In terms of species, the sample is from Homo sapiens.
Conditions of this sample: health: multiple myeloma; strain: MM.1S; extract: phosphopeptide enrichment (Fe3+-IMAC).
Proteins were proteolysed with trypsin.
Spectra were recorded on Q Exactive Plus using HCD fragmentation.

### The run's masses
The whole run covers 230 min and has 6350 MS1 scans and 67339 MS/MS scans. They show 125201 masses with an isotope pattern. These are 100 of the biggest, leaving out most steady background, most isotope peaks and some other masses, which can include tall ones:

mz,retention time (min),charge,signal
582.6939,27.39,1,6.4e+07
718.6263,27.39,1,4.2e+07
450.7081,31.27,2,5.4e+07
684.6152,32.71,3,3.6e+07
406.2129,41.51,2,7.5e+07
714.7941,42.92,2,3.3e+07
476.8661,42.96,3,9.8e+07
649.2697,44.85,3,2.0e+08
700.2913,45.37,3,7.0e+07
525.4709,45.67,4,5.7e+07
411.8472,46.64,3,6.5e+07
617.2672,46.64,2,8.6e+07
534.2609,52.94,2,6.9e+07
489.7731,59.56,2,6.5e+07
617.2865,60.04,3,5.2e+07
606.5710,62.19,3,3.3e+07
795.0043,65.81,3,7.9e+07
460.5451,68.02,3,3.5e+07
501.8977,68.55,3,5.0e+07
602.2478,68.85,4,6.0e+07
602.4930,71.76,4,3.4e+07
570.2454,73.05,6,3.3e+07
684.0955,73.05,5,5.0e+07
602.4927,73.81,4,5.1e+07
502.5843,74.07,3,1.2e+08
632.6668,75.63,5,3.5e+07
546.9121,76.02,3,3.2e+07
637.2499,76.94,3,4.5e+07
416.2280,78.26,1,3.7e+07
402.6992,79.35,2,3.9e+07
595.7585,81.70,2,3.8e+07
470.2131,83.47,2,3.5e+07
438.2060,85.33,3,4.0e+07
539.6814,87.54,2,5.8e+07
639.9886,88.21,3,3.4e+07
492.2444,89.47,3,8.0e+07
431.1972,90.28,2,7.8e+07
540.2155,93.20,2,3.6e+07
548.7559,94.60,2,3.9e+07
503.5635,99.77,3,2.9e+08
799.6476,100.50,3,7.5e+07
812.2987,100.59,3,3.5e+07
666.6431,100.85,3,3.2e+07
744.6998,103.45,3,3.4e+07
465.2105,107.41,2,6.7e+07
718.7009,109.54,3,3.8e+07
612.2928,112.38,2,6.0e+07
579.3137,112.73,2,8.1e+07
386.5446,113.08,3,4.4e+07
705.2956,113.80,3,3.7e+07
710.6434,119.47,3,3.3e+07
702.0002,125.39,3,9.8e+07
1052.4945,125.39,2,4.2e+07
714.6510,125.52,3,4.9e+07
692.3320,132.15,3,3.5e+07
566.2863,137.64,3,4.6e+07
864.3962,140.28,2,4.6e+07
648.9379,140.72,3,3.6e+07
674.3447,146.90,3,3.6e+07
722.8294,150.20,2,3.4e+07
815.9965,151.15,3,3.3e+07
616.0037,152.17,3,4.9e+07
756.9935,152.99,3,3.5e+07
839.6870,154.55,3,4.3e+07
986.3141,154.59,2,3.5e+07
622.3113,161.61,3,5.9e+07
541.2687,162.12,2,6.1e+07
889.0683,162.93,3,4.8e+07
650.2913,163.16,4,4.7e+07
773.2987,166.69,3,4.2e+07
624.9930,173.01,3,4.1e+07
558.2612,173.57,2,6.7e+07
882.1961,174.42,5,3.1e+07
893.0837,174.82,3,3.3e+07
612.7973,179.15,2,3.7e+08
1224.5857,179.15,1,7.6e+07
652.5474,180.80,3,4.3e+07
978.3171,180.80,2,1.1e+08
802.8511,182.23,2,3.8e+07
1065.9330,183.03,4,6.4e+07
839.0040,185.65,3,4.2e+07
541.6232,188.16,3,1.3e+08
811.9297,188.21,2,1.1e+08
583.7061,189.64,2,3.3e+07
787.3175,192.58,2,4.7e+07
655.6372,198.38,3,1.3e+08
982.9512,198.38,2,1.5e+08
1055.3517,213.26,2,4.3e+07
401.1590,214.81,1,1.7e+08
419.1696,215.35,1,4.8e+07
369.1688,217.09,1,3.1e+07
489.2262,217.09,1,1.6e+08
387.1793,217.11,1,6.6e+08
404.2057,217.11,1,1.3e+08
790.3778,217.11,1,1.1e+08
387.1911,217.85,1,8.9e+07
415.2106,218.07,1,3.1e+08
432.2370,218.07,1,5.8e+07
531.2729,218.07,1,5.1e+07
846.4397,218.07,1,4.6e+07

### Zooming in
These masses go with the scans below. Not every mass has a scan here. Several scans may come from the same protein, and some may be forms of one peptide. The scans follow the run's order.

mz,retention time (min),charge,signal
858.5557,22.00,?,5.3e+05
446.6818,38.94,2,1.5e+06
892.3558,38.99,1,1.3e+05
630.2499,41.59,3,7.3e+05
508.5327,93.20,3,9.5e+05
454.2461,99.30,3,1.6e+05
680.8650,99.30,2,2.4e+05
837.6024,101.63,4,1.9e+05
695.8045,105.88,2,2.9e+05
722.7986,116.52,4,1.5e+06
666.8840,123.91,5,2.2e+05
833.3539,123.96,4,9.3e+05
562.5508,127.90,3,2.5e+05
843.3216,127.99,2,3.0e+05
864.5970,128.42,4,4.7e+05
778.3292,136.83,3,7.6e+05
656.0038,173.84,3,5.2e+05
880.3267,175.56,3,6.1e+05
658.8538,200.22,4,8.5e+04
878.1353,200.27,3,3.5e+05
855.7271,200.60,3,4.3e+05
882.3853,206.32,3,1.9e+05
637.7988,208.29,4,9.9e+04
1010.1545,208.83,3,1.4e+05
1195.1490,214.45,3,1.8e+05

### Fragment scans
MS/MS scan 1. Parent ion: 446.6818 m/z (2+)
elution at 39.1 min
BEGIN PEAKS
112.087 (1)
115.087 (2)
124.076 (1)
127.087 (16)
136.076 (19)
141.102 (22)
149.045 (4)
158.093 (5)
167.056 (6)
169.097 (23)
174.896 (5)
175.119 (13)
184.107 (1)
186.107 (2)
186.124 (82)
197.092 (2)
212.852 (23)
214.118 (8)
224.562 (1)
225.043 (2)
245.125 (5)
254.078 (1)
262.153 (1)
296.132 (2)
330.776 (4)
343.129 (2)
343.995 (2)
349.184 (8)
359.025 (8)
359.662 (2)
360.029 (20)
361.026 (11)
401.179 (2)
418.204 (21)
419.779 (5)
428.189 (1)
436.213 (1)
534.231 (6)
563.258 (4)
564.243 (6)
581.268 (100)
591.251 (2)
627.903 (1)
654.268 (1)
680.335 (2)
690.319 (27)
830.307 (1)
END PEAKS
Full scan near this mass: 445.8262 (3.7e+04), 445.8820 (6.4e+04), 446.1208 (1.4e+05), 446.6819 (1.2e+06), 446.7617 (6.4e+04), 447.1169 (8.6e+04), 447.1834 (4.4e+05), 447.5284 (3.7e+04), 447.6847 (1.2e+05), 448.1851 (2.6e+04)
Matched peaks:
175.119,y1 +R
262.153,y2 +S
349.184,y3 +S
214.118,b2 +NV
158.093,y1-NH3
245.125,y2-NH3
418.204,y4-H3PO4
581.268,y5-H3PO4
680.335,y6-H3PO4
197.092,b2-NH3
186.124,a2
112.087,immonium R-NH3
136.076,immonium Y
Ranking:
1. NVYS[Phospho]SSR, probability 0.98
Protein: Isoform 3 of Serine/arginine-rich splicing factor 10 (SRSF10, O75494-3) (or a close relative)

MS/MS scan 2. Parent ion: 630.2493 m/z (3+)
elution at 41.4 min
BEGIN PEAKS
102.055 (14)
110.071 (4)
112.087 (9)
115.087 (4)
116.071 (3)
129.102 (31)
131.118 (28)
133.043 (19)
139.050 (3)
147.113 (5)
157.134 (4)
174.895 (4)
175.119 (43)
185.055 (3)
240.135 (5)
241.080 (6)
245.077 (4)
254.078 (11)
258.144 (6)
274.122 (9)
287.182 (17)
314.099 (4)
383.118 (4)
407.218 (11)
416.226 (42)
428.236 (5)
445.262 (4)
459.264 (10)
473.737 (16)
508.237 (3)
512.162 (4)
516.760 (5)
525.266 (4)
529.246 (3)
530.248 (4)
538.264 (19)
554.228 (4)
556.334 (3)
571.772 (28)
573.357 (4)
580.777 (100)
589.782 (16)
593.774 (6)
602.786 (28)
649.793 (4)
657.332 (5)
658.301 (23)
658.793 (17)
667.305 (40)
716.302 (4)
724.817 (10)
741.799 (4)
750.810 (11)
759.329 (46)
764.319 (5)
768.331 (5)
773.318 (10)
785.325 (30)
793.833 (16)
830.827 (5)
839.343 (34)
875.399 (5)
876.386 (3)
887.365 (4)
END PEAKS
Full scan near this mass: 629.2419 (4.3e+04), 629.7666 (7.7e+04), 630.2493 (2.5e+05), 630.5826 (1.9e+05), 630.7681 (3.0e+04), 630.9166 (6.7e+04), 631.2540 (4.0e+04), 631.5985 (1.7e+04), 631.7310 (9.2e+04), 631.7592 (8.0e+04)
Matched peaks:
175.119,y1 +R
445.262,y4 +GGR
573.357,y5 +K
287.182,y5 2+
416.226,y7 2+ +EE
473.737,y8 2+ +D
538.264,y9 2+ +E
602.786,y10 2+ +E
667.305,y11 2+ +E
724.817,y12 2+ +D
274.122,b2 +IC[Carbamidomethyl]
428.236,y4-NH3
556.334,y5-NH3
407.218,y7-H2O 2+
593.774,y10-H2O 2+
658.301,y11-H2O 2+
658.793,y11-NH3 2+
716.302,y12-NH3 2+
759.329,y13-H3PO4 2+
839.343,y14-H3PO4 2+
240.135,internal EK-H2O
245.077,internal DE
258.144,internal EK
102.055,immonium E
112.087,immonium R-NH3
133.043,immonium C(cam)
Ranking:
1. IC[Carbamidomethyl]S[Phospho]DEEEDEEKGGRR, probability 0.99
Protein: Ubinuclein-1 (UBN1, Q9NPG3)

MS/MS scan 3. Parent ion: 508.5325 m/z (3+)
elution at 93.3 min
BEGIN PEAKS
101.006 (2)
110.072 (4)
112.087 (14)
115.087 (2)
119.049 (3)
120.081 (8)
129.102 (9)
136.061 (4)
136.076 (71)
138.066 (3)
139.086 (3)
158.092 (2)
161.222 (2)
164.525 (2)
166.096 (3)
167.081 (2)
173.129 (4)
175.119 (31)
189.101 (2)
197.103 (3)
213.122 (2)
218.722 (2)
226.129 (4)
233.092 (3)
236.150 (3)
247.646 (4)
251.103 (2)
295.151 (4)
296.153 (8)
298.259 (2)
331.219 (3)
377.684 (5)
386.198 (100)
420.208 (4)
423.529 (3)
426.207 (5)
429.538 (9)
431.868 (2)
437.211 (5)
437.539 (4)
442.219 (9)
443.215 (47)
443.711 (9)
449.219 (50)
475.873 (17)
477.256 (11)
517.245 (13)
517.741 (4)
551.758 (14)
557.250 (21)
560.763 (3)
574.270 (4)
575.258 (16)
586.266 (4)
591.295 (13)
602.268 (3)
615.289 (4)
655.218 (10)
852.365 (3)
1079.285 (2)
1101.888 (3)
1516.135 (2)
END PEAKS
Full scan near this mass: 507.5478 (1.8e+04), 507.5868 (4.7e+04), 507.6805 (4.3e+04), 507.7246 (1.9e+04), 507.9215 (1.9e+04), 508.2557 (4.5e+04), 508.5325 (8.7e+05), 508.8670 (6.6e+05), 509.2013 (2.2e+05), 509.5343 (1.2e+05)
Matched peaks:
175.119,y1 +R
331.219,y2 +R
247.646,y3 2+ +Y
386.198,y5 2+ +YN
443.711,y6 2+ +D
517.245,y7 2+ +F
158.092,y1-NH3
477.256,y3-NH3
591.295,y4-NH3
296.153,y4-NH3 2+
377.684,y5-NH3 2+
551.758,y8-H3PO4 2+
226.129,b2-H3PO4
655.218,b5-H3PO4
475.873,prec-H3PO4 3+
112.087,immonium R-NH3
120.081,immonium F
136.076,immonium Y
Ranking:
1. S[Phospho]RS[Phospho]FDYNYRR, probability 0.99
Protein: Isoform 3 of Serine/arginine-rich splicing factor 10 (SRSF10, O75494-3) (or a close relative)

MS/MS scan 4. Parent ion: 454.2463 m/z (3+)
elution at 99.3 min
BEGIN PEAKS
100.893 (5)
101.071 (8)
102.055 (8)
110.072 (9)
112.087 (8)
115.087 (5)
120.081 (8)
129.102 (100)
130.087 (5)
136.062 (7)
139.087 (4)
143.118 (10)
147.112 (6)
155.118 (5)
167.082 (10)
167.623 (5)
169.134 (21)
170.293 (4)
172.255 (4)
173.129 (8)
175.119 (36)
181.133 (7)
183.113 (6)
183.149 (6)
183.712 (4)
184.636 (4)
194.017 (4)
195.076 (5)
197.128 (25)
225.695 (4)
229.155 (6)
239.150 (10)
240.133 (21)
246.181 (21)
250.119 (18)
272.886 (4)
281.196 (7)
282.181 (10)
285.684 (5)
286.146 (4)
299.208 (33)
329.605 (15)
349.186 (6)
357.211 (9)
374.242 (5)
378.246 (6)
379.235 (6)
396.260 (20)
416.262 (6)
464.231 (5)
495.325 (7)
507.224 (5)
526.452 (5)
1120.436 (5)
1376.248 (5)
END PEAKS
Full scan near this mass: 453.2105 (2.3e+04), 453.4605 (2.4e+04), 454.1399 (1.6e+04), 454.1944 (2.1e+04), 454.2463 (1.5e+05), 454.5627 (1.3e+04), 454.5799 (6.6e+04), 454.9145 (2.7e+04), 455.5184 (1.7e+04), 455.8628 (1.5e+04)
Matched peaks:
246.181,y2 +KV
374.242,y3 +Q
285.684,y5 2+ +PV
299.208,b3 +KAV
396.260,b4 +P
495.325,b5 +V
229.155,y2-NH3
357.211,y3-NH3
183.113,b2-NH3
281.196,b3-H2O
282.181,b3-NH3
378.246,b4-H2O
379.235,b4-NH3
101.071,immonium Q
102.055,immonium E
Ranking:
1. KAVPVES[Phospho]PVQKV, probability 0.99
Protein: Adenosine 3'-phospho 5'-phosphosulfate transporter 1 (SLC35B2, Q8TB61)

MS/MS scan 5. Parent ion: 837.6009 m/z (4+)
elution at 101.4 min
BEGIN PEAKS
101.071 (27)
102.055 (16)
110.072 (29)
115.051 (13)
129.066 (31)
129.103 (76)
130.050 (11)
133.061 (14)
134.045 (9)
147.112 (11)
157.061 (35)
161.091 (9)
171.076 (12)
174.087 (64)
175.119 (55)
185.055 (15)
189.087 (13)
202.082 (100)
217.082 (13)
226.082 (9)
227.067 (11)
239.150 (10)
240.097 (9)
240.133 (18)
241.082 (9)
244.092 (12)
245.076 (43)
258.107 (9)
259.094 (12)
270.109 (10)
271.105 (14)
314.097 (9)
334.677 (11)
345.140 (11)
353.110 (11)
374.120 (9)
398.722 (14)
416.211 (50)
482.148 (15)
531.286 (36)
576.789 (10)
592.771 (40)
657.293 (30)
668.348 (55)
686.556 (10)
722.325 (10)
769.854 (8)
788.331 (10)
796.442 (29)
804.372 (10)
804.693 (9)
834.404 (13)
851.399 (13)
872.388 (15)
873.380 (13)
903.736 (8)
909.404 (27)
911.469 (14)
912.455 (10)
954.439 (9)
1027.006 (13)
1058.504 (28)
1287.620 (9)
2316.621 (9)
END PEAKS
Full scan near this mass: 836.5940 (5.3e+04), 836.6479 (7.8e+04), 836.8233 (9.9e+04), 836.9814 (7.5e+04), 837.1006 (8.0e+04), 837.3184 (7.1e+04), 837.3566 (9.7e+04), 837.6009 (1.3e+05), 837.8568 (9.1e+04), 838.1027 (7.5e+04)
Matched peaks:
175.119,y1 +R
531.286,y4 +NLE
668.348,y5 +H
334.677,y5 2+
796.442,y6 +K
398.722,y6 2+
911.469,y7 +D
1058.504,y8 +M[Oxidation]
202.082,b2 +NS
185.055,b2-NH3
271.105,b3-H3PO4
174.087,a2
345.140,internal TDQ
374.120,internal DEE
101.071,immonium Q
102.055,immonium E
110.072,immonium H
Ranking:
1. NSS[Phospho]TDQGSDEEGSLQKEQESAM[Oxidation]DKHNLER with an M+2 precursor, probability 0.30
2. NSSTDQGSDEEGS[Phospho]LQKEQESAM[Oxidation]DKHNLER with an M+2 precursor, probability 0.20
3. NSSTDQGS[Phospho]DEEGSLQKEQESAM[Oxidation]DKHNLER with an M+2 precursor, probability 0.15
4. NSSTDQGSDEEGSLQKEQES[Phospho]AM[Oxidation]DKHNLER with an M+2 precursor, probability 0.10
Protein: General transcription factor 3C polypeptide 1 (GTF3C1, Q12789), if the peptide is right

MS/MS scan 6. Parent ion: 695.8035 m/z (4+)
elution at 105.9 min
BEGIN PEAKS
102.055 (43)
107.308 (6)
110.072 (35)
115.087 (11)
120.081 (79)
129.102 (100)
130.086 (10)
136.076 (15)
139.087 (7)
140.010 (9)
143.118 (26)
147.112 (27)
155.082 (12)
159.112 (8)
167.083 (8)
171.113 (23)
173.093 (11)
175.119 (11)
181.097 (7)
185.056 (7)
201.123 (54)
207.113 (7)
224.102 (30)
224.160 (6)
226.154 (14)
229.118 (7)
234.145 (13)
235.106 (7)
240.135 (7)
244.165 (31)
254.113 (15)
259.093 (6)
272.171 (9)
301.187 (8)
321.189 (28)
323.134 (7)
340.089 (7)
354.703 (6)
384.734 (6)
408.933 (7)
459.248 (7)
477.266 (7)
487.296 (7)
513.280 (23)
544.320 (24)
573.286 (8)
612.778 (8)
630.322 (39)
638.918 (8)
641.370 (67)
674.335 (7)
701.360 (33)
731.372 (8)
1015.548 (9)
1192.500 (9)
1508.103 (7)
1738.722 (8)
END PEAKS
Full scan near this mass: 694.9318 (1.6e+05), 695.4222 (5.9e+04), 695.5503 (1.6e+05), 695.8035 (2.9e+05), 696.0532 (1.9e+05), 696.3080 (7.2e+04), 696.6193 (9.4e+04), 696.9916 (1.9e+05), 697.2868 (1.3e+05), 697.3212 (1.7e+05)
Matched peaks:
147.112,y1 +K
487.296,y4 +PSR
544.320,y5 +G
641.370,y6 +P
321.189,y6 2+
1015.548,y10
173.093,b2 +AT
340.089,b3 +S[Phospho]
129.102,y1-H2O
130.086,y1-NH3
155.082,b2-H2O
110.072,immonium H
120.081,immonium F
Ranking:
1. ATS[Phospho]PSSSVSGDFDDGHHSVSTPGPSRK with an M+1 precursor, probability 0.70
Protein: Protein polybromo-1 (PBRM1, Q86U86), if the peptide is right

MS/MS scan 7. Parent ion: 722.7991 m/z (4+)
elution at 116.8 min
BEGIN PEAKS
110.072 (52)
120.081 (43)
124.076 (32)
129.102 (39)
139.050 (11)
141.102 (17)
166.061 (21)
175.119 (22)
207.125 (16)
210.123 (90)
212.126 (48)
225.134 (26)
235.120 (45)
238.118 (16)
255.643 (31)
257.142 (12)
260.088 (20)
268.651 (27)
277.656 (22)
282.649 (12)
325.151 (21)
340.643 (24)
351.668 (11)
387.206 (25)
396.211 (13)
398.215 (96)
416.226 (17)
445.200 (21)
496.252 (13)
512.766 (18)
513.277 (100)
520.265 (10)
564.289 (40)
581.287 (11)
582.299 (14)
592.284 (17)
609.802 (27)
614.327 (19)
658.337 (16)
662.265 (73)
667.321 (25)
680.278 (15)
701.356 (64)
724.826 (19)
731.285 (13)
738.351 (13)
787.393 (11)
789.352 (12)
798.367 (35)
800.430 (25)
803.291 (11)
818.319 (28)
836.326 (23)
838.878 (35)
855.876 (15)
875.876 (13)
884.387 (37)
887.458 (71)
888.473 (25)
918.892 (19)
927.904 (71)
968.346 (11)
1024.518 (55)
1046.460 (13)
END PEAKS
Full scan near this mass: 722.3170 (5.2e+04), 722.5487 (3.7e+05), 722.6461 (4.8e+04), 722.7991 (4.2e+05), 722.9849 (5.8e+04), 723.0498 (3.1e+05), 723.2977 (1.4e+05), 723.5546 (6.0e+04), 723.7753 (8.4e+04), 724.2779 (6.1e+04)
Matched peaks:
175.119,y1 +R
416.226,y4 +GPS
513.277,y5 +P
257.142,y5 2+
614.327,y6 +T
701.356,y7 +S
800.430,y8 +V
887.458,y9 +S
1024.518,y10 +H
512.766,y10 2+
581.287,y11 2+ +H
609.802,y12 2+ +G
667.321,y13 2+ +D
724.826,y14 2+ +D
798.367,y15 2+ +F
855.876,y16 2+ +D
884.387,y17 2+ +G
927.904,y18 2+ +S
680.278,b6
340.643,b6 2+
496.252,y5-NH3
789.352,y15-H2O 2+
875.876,y17-NH3 2+
918.892,y18-H2O 2+
398.215,b4-H3PO4
582.299,b6-H3PO4
662.265,b6-H2O
836.326,b8-H3PO4
260.088,internal SGD
110.072,immonium H
120.081,immonium F
Ranking:
1. RATS[Phospho]PSS[Phospho]SVSGDFDDGHHSVSTPGPSR with an M+1 precursor, probability 0.55
2. RATS[Phospho]PSSS[Phospho]VSGDFDDGHHSVSTPGPSR with an M+1 precursor, probability 0.25
3. RAT[Phospho]SPSS[Phospho]SVSGDFDDGHHSVSTPGPSR with an M+1 precursor, probability 0.10
Protein: Protein polybromo-1 (PBRM1, Q86U86)

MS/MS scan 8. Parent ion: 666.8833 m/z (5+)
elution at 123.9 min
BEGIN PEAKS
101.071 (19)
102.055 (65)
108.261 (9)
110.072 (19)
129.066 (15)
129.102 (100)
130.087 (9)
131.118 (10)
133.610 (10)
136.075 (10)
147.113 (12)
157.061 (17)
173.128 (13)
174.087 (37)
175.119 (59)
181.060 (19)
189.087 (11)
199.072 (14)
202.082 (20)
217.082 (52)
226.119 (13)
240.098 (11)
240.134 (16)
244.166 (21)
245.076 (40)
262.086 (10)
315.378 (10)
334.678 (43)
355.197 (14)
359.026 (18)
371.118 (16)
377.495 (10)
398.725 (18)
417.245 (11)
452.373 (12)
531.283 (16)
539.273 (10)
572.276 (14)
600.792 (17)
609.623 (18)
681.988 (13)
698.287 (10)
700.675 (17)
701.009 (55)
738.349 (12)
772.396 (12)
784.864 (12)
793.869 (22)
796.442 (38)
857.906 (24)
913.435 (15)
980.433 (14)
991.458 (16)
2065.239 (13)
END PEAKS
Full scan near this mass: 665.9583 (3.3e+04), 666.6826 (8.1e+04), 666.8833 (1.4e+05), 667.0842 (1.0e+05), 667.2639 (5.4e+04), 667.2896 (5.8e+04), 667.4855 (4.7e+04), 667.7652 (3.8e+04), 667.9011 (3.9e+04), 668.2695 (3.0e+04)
Matched peaks:
175.119,y1 +R
417.245,y3 +LE
531.283,y4 +N
334.678,y5 2+ +H
796.442,y6 +K
398.725,y6 2+
600.792,y10 2+
793.869,y13 2+ +EQE
857.906,y14 2+ +K
572.276,y14 3+
700.675,y18 3+
202.082,b2 +NS
784.864,y13-H2O 2+
913.435,y15-NH3 2+
174.087,a2
101.071,immonium Q
102.055,immonium E
110.072,immonium H
701.009,y18 3+ isotope
Ranking:
1. NSS[Phospho]TDQGSDEEGSLQKEQESAMDKHNLER with an M+1 precursor, probability 0.25
2. NSSTDQGSDEEGS[Phospho]LQKEQESAMDKHNLER with an M+1 precursor, probability 0.25
3. NSSTDQGS[Phospho]DEEGSLQKEQESAMDKHNLER with an M+1 precursor, probability 0.20
4. NSST[Phospho]DQGSDEEGSLQKEQESAMDKHNLER with an M+1 precursor, probability 0.15
Protein: General transcription factor 3C polypeptide 1 (GTF3C1, Q12789)

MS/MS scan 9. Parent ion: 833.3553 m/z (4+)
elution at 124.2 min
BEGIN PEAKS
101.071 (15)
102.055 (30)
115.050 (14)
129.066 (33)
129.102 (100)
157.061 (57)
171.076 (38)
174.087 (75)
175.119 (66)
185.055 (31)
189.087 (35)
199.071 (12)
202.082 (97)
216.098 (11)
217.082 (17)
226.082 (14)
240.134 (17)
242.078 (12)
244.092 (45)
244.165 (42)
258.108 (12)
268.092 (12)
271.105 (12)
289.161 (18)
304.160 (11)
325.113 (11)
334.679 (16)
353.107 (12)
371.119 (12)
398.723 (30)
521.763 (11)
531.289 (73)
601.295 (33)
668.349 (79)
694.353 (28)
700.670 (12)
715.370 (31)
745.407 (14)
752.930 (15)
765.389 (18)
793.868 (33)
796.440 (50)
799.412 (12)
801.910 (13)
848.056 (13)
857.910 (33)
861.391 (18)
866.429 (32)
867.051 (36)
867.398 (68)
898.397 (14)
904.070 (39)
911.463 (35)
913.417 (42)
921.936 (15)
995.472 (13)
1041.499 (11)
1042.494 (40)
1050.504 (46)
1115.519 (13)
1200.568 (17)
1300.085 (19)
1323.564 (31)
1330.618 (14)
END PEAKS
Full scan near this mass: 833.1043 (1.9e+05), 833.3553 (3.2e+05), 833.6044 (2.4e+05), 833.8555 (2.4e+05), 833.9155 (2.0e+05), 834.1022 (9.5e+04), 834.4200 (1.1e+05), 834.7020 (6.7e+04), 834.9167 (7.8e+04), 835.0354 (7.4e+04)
Matched peaks:
175.119,y1 +R
304.160,y2 +E
531.289,y4 +NL
668.349,y5 +H
334.679,y5 2+
796.440,y6 +K
398.723,y6 2+
911.463,y7 +D
1042.494,y8 +M
521.763,y8 2+
1200.568,y10 +SA
793.868,y13 2+ +EQE
857.910,y14 2+ +K
921.936,y15 2+ +Q
1050.504,y18 2+ +GSL
700.670,y18 3+
202.082,b2 +NS
913.417,y15-NH3 2+
1041.499,y18-H2O 2+
1300.085,y23-H3PO4 2+
185.055,b2-NH3
271.105,b3-H2O
174.087,a2
171.076,internal ST-H2O
189.087,internal ST
199.071,internal TD-H2O
216.098,internal DQ-CO
217.082,internal TD
244.092,internal DQ
258.108,internal EQ
101.071,immonium Q
102.055,immonium E
Ranking:
1. NSSTDQGS[Phospho]DEEGSLQKEQESAMDKHNLER with an M+1 precursor, probability 0.65
2. NSS[Phospho]TDQGSDEEGSLQKEQESAMDKHNLER with an M+1 precursor, probability 0.15
3. NSSTDQGSDEEGS[Phospho]LQKEQESAMDKHNLER with an M+1 precursor, probability 0.10
4. NSST[Phospho]DQGSDEEGSLQKEQESAMDKHNLER with an M+1 precursor, probability 0.05
Protein: General transcription factor 3C polypeptide 1 (GTF3C1, Q12789)

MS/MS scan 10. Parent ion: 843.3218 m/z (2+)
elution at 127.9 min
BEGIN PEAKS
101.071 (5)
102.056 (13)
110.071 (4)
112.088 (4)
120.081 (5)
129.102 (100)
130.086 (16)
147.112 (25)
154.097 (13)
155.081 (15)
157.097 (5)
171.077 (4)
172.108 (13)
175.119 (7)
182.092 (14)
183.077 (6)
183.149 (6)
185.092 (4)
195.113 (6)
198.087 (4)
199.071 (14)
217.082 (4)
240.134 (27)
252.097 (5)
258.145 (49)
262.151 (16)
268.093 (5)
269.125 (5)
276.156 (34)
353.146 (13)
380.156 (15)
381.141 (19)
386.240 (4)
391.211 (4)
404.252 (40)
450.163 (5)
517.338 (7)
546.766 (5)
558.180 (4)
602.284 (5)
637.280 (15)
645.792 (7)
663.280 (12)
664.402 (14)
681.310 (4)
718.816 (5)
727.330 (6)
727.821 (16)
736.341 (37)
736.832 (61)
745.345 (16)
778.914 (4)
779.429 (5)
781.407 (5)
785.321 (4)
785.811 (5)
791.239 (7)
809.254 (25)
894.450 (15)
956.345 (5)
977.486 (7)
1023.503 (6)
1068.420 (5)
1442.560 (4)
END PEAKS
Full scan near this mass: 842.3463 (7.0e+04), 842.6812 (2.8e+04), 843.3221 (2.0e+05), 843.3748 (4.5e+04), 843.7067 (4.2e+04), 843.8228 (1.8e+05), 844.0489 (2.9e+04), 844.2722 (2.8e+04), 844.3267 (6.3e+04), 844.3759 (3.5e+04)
Matched peaks:
147.112,y1 +K
276.156,y2 +E
404.252,y3 +K
517.338,y4 +I
664.402,y5 +F
779.429,y6 +D
894.450,y7 +D
1023.503,y8 +E
129.102,y1-H2O
130.086,y1-NH3
258.145,y2-H2O
386.240,y3-H2O
546.766,y9-H3PO4 2+
182.092,b2-H2O
183.077,b2-NH3
269.125,b3-H3PO4
101.071,a1
172.108,a2
102.056,immonium E
120.081,immonium F
Ranking:
1. QAS[Phospho]ES[Phospho]EDDFIKEK, probability 0.99
Protein: Ubinuclein-1 (UBN1, Q9NPG3)

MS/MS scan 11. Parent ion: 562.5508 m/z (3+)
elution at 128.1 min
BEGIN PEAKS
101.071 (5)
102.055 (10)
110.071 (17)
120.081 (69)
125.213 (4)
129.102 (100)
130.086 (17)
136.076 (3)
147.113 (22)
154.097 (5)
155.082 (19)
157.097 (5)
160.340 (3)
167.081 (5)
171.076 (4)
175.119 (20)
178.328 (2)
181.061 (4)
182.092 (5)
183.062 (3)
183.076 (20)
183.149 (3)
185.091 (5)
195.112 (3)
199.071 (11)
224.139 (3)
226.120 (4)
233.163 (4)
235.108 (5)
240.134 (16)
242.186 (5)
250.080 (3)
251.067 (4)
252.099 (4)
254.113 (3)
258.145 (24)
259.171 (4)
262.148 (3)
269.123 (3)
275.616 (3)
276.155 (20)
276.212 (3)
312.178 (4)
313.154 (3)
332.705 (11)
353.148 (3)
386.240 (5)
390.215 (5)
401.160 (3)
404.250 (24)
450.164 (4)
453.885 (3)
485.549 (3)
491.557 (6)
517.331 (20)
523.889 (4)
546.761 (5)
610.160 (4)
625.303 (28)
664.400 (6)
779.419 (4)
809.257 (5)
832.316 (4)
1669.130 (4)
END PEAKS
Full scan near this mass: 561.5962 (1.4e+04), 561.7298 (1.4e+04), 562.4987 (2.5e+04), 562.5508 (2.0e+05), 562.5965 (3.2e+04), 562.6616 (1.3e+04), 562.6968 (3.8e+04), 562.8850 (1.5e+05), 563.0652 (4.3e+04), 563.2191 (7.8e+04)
The same neutral mass as scan 10, at another charge and at about the same time. The peaks in common include scan 10's y1, y2, y3, y4 and y5.
Matched peaks:
147.113,y1 +K
276.155,y2 +E
404.250,y3 +K
517.331,y4 +I
259.171,y4 2+
664.400,y5 +F
332.705,y5 2+
390.215,y6 2+ +D
129.102,y1-H2O
130.086,y1-NH3
258.145,y2-H2O
386.240,y3-H2O
546.761,y9-H3PO4 2+
182.092,b2-H2O
183.076,b2-NH3
269.123,b3-H3PO4
101.071,a1
242.186,internal IK
102.055,immonium E
120.081,immonium F
Ranking:
1. QAS[Phospho]ES[Phospho]EDDFIKEK, probability 0.99
Protein: Ubinuclein-1 (UBN1, Q9NPG3)

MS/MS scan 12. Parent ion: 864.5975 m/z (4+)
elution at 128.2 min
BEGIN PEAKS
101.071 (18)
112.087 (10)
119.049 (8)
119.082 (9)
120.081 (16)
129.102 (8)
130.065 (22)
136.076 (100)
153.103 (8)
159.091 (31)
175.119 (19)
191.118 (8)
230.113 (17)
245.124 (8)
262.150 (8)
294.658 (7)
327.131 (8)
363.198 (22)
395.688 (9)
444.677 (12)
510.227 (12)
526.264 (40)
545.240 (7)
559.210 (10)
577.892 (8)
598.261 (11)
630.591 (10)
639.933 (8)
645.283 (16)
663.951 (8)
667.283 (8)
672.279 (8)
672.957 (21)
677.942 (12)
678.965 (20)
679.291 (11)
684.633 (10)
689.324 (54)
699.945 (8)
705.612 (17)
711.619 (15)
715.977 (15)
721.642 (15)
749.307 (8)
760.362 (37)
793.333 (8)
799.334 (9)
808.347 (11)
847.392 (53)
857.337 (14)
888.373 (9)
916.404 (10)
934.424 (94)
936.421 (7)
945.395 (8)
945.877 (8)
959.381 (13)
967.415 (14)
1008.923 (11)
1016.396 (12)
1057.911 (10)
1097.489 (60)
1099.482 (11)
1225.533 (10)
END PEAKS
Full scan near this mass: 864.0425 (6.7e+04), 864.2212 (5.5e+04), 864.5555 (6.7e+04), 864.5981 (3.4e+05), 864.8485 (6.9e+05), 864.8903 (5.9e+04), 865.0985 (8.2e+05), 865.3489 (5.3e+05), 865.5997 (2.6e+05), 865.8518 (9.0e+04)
Matched peaks:
175.119,y1 +R
262.150,y2 +S
363.198,y3 +T
526.264,y4 +Y
689.324,y5 +Y
760.362,y6 +A
847.392,y7 +S
934.424,y8 +S
1097.489,y9 +Y
245.124,y2-NH3
444.677,b7-H3PO4 2+
559.210,b9-H3PO4 2+
959.381,b15-H3PO4 2+
1016.396,b16-H3PO4 2+
230.113,internal TQ
327.131,internal YY
101.071,immonium Q
112.087,immonium R-NH3
136.076,immonium Y
159.091,immonium W
Ranking:
1. RS[Phospho]RS[Phospho]HSDNDRPNC[Carbamidomethyl]SWNTQYSSAYYTSR, probability 0.40
2. RSRS[Phospho]HS[Phospho]DNDRPNC[Carbamidomethyl]SWNTQYSSAYYTSR, probability 0.30
3. RS[Phospho]RSHS[Phospho]DNDRPNC[Carbamidomethyl]SWNTQYSSAYYTSR, probability 0.25
Protein: Isoform 3 of Serine/arginine-rich splicing factor 10 (SRSF10, O75494-3)

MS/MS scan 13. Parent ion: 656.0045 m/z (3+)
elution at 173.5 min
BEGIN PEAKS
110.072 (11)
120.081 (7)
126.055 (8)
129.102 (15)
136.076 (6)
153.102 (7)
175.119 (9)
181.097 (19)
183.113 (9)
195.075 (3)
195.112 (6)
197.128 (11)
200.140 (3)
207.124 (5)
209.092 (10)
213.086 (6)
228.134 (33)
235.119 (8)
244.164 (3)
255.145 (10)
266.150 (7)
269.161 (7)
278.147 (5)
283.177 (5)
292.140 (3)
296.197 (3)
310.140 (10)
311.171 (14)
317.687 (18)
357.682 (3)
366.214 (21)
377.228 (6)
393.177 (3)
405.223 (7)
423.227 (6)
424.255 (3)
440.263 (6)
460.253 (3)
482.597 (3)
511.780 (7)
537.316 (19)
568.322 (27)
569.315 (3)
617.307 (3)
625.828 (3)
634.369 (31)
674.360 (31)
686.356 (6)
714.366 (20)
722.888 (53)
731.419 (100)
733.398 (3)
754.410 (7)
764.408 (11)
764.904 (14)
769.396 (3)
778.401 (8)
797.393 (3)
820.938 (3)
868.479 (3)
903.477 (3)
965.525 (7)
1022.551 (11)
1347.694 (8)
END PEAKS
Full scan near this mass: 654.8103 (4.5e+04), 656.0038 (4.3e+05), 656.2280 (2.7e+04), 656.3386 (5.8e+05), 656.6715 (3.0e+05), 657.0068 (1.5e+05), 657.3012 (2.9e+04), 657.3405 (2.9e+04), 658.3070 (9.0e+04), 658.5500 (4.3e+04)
Matched peaks:
175.119,y1 +R
440.263,y4 +PAP
537.316,y5 +P
269.161,y5 2+
634.369,y6 +P
317.687,y6 2+
731.419,y7 +P
366.214,y7 2+
868.479,y8 +H
965.525,y9 +P
1022.551,y10 +G
511.780,y10 2+
568.322,y11 2+ +L
674.360,y13 2+ +PD
722.888,y14 2+ +P
228.134,b3 +AGV
255.145,y2-NH3
764.408,y15-H3PO4 2+
424.255,b5-H3PO4
200.140,a3
195.112,internal PP
207.124,internal PH-CO
213.086,internal PD
235.119,internal PH
266.150,internal PPA
292.140,internal GPH
310.140,internal PPD
405.223,internal LGPH
423.227,internal PPDL
460.253,internal PPPPA
617.307,internal PDLGPH
110.072,immonium H
764.904,y15-H3PO4 2+ isotope
Ranking:
1. AGVLT[Phospho]PPDLGPHPPPPAPR, probability 0.99
Protein: Protein capicua homolog (CIC, Q96RK0)

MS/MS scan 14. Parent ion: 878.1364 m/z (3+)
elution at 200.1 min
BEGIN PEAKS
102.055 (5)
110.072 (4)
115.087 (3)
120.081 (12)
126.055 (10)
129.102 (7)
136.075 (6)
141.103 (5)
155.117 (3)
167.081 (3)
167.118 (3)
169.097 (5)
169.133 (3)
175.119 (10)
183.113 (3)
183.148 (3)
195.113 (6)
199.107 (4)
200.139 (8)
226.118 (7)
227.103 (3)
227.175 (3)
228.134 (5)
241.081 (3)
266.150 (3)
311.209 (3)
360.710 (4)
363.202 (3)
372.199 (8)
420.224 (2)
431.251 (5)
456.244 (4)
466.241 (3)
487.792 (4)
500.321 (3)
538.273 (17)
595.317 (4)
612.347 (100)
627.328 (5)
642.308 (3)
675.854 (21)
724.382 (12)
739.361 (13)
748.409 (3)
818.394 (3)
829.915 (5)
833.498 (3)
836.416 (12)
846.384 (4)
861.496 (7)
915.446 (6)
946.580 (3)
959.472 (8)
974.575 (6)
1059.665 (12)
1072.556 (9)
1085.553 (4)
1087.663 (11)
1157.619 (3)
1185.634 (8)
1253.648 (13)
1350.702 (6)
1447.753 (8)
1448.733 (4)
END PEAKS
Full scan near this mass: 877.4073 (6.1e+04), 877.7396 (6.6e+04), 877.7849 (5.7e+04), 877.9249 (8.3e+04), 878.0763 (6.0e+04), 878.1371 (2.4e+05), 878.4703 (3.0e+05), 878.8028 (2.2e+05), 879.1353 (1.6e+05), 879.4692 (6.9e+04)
Matched peaks:
175.119,y1 +R
612.347,y6
915.446,y9 +TSD
1085.553,y11 +GL
1253.648,y13 +PA
627.328,y13 2+
1350.702,y14 +P
675.854,y14 2+
1447.753,y15 +P
724.382,y15 2+
372.199,b3 +SRQ
846.384,b7
959.472,b8 +L
1072.556,b9 +L
1185.634,b10 +L
595.317,y6-NH3
538.273,b5-H3PO4
748.409,b7-H3PO4
861.496,b8-H3PO4
431.251,b8-H3PO4 2+
974.575,b9-H3PO4
487.792,b9-H3PO4 2+
1087.663,b10-H3PO4
818.394,a7
141.103,internal PA-CO
167.118,internal PP-CO
169.097,internal PA
195.113,internal PP
226.118,internal QP
227.175,internal LL
266.150,internal PPA
363.202,internal PPPA
420.224,internal PPPAG
Ranking:
1. SRQPS[Phospho]PLLLLPPPAGLTSDPGPSVR, probability 0.98
Protein: Protein capicua homolog (CIC, Q96RK0)

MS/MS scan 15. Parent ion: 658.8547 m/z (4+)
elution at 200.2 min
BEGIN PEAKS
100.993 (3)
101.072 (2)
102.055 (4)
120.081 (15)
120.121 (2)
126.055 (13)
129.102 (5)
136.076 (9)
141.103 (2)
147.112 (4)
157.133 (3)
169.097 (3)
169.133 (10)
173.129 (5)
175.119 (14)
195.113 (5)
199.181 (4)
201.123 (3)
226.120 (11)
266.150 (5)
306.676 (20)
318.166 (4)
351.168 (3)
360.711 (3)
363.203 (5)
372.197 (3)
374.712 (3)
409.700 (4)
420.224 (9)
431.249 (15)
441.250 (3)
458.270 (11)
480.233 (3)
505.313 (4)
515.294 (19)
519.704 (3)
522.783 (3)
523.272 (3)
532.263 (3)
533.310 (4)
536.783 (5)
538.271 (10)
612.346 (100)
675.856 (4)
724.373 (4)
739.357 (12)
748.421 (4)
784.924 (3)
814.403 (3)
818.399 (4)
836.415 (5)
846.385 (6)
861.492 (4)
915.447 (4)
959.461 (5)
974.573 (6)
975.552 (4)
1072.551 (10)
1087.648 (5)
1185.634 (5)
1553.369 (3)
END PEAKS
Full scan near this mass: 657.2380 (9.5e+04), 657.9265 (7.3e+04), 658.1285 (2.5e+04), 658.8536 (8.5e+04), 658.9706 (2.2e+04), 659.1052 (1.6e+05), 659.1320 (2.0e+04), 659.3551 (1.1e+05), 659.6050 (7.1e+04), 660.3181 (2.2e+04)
The same neutral mass as scan 14, at another charge and at about the same time. Shared peaks include scan 14's b8, b9, b10, y1, y6, y9, y14 2+ and y15 2+.
Matched peaks:
175.119,y1 +R
458.270,y4 +PSV
515.294,y5 +G
612.346,y6 +P
306.676,y6 2+
814.403,y8 +SD
915.447,y9 +T
675.856,y14 2+
724.373,y15 2+ +P
372.197,b3 +SRQ
846.385,b7
959.461,b8 +L
480.233,b8 2+
1072.551,b9 +L
536.783,b9 2+
1185.634,b10 +L
441.250,y4-NH3
226.120,b4-H2O 2+
538.271,b5-H3PO4
318.166,b6-H3PO4 2+
748.421,b7-H3PO4
374.712,b7-H3PO4 2+
861.492,b8-H3PO4
431.249,b8-H3PO4 2+
974.573,b9-H3PO4
1087.648,b10-H3PO4
141.103,internal PA-CO
169.097,internal PA
195.113,internal PP
266.150,internal PPA
363.203,internal PPPA
420.224,internal PPPAG
533.310,internal PPPAGL
101.072,immonium Q
Ranking:
1. SRQPS[Phospho]PLLLLPPPAGLTSDPGPSVR, probability 0.98
Protein: Protein capicua homolog (CIC, Q96RK0)

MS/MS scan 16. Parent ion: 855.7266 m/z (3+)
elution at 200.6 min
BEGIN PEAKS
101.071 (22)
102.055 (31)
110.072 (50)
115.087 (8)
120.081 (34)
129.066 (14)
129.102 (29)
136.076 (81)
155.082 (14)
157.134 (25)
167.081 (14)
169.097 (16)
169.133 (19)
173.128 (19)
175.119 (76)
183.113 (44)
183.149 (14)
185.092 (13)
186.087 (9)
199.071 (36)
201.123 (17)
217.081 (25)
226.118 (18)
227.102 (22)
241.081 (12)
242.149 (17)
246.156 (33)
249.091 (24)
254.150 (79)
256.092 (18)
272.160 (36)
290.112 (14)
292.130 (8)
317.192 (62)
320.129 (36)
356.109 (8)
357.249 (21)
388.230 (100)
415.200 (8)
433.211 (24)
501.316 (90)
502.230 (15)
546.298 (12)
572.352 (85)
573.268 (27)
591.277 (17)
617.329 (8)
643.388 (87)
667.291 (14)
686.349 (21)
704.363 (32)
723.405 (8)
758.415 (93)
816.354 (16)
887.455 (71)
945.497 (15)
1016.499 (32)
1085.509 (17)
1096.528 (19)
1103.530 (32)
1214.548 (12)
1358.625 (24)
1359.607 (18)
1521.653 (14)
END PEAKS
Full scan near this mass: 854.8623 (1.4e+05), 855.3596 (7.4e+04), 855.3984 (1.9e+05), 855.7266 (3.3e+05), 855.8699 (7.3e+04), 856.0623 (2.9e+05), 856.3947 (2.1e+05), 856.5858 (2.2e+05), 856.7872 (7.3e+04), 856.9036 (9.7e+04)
Matched peaks:
175.119,y1 +R
246.156,y2 +A
317.192,y3 +A
388.230,y4 +A
501.316,y5 +L
572.352,y6 +A
643.388,y7 +A
758.415,y8 +D
887.455,y9 +E
1016.499,y10 +E
1103.530,y11 +S
201.123,b2 +LS
272.160,b3 +A
704.363,b7
945.497,b9 +LQ
1358.625,y14-H3PO4
183.113,b2-H2O
254.150,b3-H2O
686.349,b7-H2O
173.128,a2
199.071,internal ES-H2O
217.081,internal ES
242.149,internal LQ
249.091,internal TM[Oxidation]
292.130,internal QY
320.129,internal TM[Oxidation]A
433.211,internal AITM[Oxidation]
101.071,immonium Q
102.055,immonium E
136.076,immonium Y
Ranking:
1. LSAITM[Oxidation]ALQYGS[Phospho]ESEEDAALAAAR with an M+1 precursor, probability 0.75
2. LSAITM[Oxidation]ALQYGSES[Phospho]EEDAALAAAR with an M+1 precursor, probability 0.20
Protein: Protein polybromo-1 (PBRM1, Q86U86)

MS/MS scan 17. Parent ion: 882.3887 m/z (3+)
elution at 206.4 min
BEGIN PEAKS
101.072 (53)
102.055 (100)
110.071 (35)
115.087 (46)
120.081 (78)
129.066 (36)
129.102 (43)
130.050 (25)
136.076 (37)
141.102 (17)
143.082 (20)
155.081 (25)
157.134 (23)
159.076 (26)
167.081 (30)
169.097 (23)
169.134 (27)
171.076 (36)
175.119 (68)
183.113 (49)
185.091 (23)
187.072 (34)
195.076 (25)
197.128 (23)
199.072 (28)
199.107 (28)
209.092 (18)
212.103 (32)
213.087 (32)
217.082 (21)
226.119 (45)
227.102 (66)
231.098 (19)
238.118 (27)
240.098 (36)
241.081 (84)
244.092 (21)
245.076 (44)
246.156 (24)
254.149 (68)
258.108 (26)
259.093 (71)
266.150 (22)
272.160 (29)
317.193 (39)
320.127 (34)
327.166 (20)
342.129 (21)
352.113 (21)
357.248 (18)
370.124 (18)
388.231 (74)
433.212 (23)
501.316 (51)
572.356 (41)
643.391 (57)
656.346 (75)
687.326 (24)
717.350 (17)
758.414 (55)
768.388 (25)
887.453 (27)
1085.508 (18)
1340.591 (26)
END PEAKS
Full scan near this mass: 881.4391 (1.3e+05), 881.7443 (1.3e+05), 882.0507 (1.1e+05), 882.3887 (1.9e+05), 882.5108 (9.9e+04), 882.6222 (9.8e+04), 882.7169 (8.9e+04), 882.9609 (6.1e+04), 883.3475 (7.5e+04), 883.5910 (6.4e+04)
Matched peaks:
175.119,y1 +R
246.156,y2 +A
317.193,y3 +A
388.231,y4 +A
501.316,y5 +L
572.356,y6 +A
643.391,y7 +A
758.414,y8 +D
887.453,y9 +E
272.160,b3 +LSA
1085.508,y11-H3PO4
183.113,b2-H2O
254.149,b3-H2O
258.108,internal DAA
320.127,internal TM[Oxidation]A
433.212,internal AITM[Oxidation]
101.072,immonium Q
102.055,immonium E
136.076,immonium Y
Ranking:
1. LSAITM[Oxidation]ALQYGS[Phospho]ES[Phospho]EEDAALAAAR with an M+1 precursor, probability 0.55
2. LSAITM[Oxidation]ALQY[Phospho]GSES[Phospho]EEDAALAAAR with an M+1 precursor, probability 0.10
3. LSAIT[Phospho]M[Oxidation]ALQYGSES[Phospho]EEDAALAAAR with an M+1 precursor, probability 0.10
4. LS[Phospho]AITM[Oxidation]ALQYGSES[Phospho]EEDAALAAAR with an M+1 precursor, probability 0.10
Protein: Protein polybromo-1 (PBRM1, Q86U86)

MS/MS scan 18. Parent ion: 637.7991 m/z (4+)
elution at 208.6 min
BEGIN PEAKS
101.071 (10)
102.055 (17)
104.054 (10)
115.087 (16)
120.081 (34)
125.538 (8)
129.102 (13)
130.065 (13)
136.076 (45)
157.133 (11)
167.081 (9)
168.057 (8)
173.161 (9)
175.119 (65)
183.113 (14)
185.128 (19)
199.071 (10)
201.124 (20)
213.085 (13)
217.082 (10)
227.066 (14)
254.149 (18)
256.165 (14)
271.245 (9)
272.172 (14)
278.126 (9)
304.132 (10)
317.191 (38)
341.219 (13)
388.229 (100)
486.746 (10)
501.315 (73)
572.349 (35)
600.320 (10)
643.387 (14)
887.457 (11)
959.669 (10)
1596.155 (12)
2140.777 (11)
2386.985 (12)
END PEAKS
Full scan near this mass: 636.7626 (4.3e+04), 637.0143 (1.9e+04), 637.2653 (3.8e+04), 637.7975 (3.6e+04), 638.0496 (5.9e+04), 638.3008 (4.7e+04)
Matched peaks:
175.119,y1 +R
317.191,y3 +AA
388.229,y4 +A
501.315,y5 +L
572.349,y6 +A
643.387,y7 +A
887.457,y9 +ED
201.124,b2 +LS
183.113,b2-H2O
254.149,b3-H2O
157.133,internal AI-CO
185.128,internal AI
199.071,internal SE-H2O
217.082,internal SE
256.165,internal AAL
101.071,immonium Q
102.055,immonium E
104.054,immonium M
136.076,immonium Y
Ranking:
1. LSAIT[Phospho]MALQYGSESEEDAALAAAR, probability 0.30
2. LSAITMALQYGS[Phospho]ESEEDAALAAAR, probability 0.25
3. LSAITMALQYGSES[Phospho]EEDAALAAAR, probability 0.20
4. LSAITMALQY[Phospho]GSESEEDAALAAAR, probability 0.10
Protein: Protein polybromo-1 (PBRM1, Q86U86)

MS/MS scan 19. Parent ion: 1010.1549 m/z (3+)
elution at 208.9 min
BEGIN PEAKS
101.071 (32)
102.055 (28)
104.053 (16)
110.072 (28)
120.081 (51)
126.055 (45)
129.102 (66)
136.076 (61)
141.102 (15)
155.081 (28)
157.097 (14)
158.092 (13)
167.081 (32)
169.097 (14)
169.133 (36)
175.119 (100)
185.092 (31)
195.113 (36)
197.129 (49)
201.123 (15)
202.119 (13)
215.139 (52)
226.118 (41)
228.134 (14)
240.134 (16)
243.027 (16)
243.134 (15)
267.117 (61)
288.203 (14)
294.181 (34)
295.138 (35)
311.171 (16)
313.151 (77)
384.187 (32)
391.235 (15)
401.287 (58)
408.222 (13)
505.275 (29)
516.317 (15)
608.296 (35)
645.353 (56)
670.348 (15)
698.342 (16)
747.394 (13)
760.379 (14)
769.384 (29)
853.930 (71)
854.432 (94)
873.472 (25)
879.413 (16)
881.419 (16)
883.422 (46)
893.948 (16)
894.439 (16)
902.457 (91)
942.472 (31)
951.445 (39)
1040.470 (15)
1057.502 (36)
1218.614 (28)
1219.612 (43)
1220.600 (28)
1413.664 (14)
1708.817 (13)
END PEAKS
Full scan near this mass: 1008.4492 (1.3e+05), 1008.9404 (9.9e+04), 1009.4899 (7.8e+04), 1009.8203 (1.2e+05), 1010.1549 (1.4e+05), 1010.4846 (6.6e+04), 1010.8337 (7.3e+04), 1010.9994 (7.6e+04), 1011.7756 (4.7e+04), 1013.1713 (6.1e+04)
Matched peaks:
175.119,y1 +R
288.203,y2 +I
401.287,y3 +L
516.317,y4 +D
645.353,y5 +E
760.379,y6 +D
873.472,y7 +L
1040.470,y8 +S[Phospho]
951.445,y16 2+
243.134,b2 +EL
158.092,y1-NH3
942.472,y8-H3PO4
1057.502,y9-H3PO4
1413.664,y12-H3PO4
853.930,y15-H3PO4 2+
902.457,y16-H3PO4 2+
608.296,b6-H2O
102.055,a1
215.139,a2
228.134,internal GGL
294.181,internal PPV
295.138,internal PSQ-H2O
311.171,internal PVN
313.151,internal PSQ
384.187,internal PSQA
391.235,internal PPPV
408.222,internal PPVN
505.275,internal PPPVN
101.071,immonium Q
854.432,y15-H3PO4 2+ isotope
Ranking:
1. ELPSQASGGLANPPPVNLEDS[Phospho]LDEDLIR with an M+2 precursor, probability 0.85
Protein: Ubinuclein-1 (UBN1, Q9NPG3)

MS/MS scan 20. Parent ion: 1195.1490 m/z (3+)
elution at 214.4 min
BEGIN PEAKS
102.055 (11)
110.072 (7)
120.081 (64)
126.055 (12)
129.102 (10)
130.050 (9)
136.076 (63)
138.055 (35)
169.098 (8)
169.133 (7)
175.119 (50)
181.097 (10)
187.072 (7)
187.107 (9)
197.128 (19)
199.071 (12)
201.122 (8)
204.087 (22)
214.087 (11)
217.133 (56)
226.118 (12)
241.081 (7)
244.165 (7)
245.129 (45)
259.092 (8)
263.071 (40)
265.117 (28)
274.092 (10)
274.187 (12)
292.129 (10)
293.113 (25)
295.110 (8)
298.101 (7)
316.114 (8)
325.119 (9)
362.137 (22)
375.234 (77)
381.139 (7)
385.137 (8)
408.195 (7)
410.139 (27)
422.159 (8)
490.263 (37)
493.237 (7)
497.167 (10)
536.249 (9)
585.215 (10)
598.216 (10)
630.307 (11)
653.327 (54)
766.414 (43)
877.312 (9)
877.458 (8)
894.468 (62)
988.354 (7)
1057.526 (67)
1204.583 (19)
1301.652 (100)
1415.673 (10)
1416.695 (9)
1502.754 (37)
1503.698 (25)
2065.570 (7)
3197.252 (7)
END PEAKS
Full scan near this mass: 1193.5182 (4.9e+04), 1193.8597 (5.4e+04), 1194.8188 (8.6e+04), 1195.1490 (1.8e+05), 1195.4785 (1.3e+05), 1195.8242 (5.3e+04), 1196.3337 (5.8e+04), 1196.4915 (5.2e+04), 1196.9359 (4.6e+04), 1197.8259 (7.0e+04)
Matched peaks:
175.119,y1 +R
274.187,y2 +V
375.234,y3 +T
490.263,y4 +D
653.327,y5 +Y
766.414,y6 +L
894.468,y7 +Q
1057.526,y8 +Y
1301.652,y10 +PF
1416.695,y11 +N[Deamidated]
1503.698,y12 +S
293.113,b2 +YE
422.159,b3 +E
877.312,b8-H3PO4
265.117,a2
169.098,internal VS-H2O
187.072,internal EG
187.107,internal VS
201.122,internal TV
217.133,internal PF-CO
241.081,internal EE-H2O
245.129,internal PF
259.092,internal EE
263.071,internal M[Oxidation]D
292.129,internal YQ
295.110,internal FM[Oxidation]
298.101,internal EEG-H2O
316.114,internal EEG
362.137,internal M[Oxidation]DV
408.195,internal PFY
410.139,internal FM[Oxidation]D
497.167,internal SFM[Oxidation]D
536.249,internal PFYQ
102.055,immonium E
120.081,immonium F
136.076,immonium Y
Ranking:
1. YEEGES[Phospho]EAES[Phospho]ITSFM[Oxidation]DVSN[Deamidated]PFYQLYDTVR, probability 0.20
2. YEEGES[Phospho]EAESITSFM[Oxidation]DVS[Phospho]NPFYQLYDTVR with an M+1 precursor, probability 0.20
3. YEEGES[Phospho]EAES[Phospho]ITSFM[Oxidation]DVSNPFYQLYDTVR with an M+1 precursor, probability 0.15
4. YEEGESEAES[Phospho]ITSFM[Oxidation]DVS[Phospho]NPFYQLYDTVR with an M+1 precursor, probability 0.10
Protein: Protein polybromo-1 (PBRM1, Q86U86), if the peptide is right

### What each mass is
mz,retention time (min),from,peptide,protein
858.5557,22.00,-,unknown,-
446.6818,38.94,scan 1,NVYS[Phospho]SSR,SRSF10 (or a close relative)
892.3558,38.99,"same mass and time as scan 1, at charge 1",NVYS[Phospho]SSR,SRSF10 (or a close relative)
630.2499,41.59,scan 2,IC[Carbamidomethyl]S[Phospho]DEEEDEEKGGRR,UBN1
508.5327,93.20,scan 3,S[Phospho]RS[Phospho]FDYNYRR,SRSF10 (or a close relative)
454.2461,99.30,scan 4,KAVPVES[Phospho]PVQKV,SLC35B2
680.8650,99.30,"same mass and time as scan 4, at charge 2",KAVPVES[Phospho]PVQKV,SLC35B2
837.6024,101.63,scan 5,NSS[Phospho]TDQGSDEEGSLQKEQESAM[Oxidation]DKHNLER with an M+2 precursor (only a guess),"GTF3C1, if the peptide is right"
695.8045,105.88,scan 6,ATS[Phospho]PSSSVSGDFDDGHHSVSTPGPSRK with an M+1 precursor (uncertain),"PBRM1, if the peptide is right"
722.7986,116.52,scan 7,RATS[Phospho]PSS[Phospho]SVSGDFDDGHHSVSTPGPSR with an M+1 precursor (site uncertain),PBRM1
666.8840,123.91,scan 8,NSS[Phospho]TDQGSDEEGSLQKEQESAMDKHNLER with an M+1 precursor (site uncertain),GTF3C1
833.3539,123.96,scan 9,NSSTDQGS[Phospho]DEEGSLQKEQESAMDKHNLER with an M+1 precursor (site uncertain),GTF3C1
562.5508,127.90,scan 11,QAS[Phospho]ES[Phospho]EDDFIKEK,UBN1
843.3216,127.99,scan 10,QAS[Phospho]ES[Phospho]EDDFIKEK,UBN1
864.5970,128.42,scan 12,RS[Phospho]RS[Phospho]HSDNDRPNC[Carbamidomethyl]SWNTQYSSAYYTSR (site uncertain),SRSF10
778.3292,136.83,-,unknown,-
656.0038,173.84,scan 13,AGVLT[Phospho]PPDLGPHPPPPAPR,CIC
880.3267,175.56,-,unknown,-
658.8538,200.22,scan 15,SRQPS[Phospho]PLLLLPPPAGLTSDPGPSVR,CIC
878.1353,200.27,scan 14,SRQPS[Phospho]PLLLLPPPAGLTSDPGPSVR,CIC
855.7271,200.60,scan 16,LSAITM[Oxidation]ALQYGS[Phospho]ESEEDAALAAAR with an M+1 precursor (site uncertain),PBRM1
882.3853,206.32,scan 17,LSAITM[Oxidation]ALQYGS[Phospho]ES[Phospho]EEDAALAAAR with an M+1 precursor (site uncertain),PBRM1
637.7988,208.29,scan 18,LSAIT[Phospho]MALQYGSESEEDAALAAAR (site uncertain),PBRM1
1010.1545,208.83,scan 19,ELPSQASGGLANPPPVNLEDS[Phospho]LDEDLIR with an M+2 precursor,UBN1
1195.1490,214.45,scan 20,YEEGES[Phospho]EAES[Phospho]ITSFM[Oxidation]DVSN[Deamidated]PFYQLYDTVR (only a guess),"PBRM1, if the peptide is right"

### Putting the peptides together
- Scans 1, 3 and 12: 3 peptides of Isoform 3 of Serine/arginine-rich splicing factor 10 (SRSF10, O75494-3). These scans cover residues 103-109, 131-140 and 155-181 of its 183 residues. 2 of the peptides could also come from a close relative.
- Scans 2, 10, 11 and 19: 3 peptides of Ubinuclein-1 (UBN1, Q9NPG3). These scans cover residues 171-183, 491-505 and 640-667 of its 1134 residues.
- Scans 7, 16, 17 and 18: 2 peptides of Protein polybromo-1 (PBRM1, Q86U86). These scans cover residues 7-33 and 342-365 of its 1689 residues. Scans 6 and 20 may belong here too.
- Scans 13, 14 and 15: 2 peptides of Protein capicua homolog (CIC, Q96RK0). These scans cover residues 670-688 and 776-800 of its 2517 residues.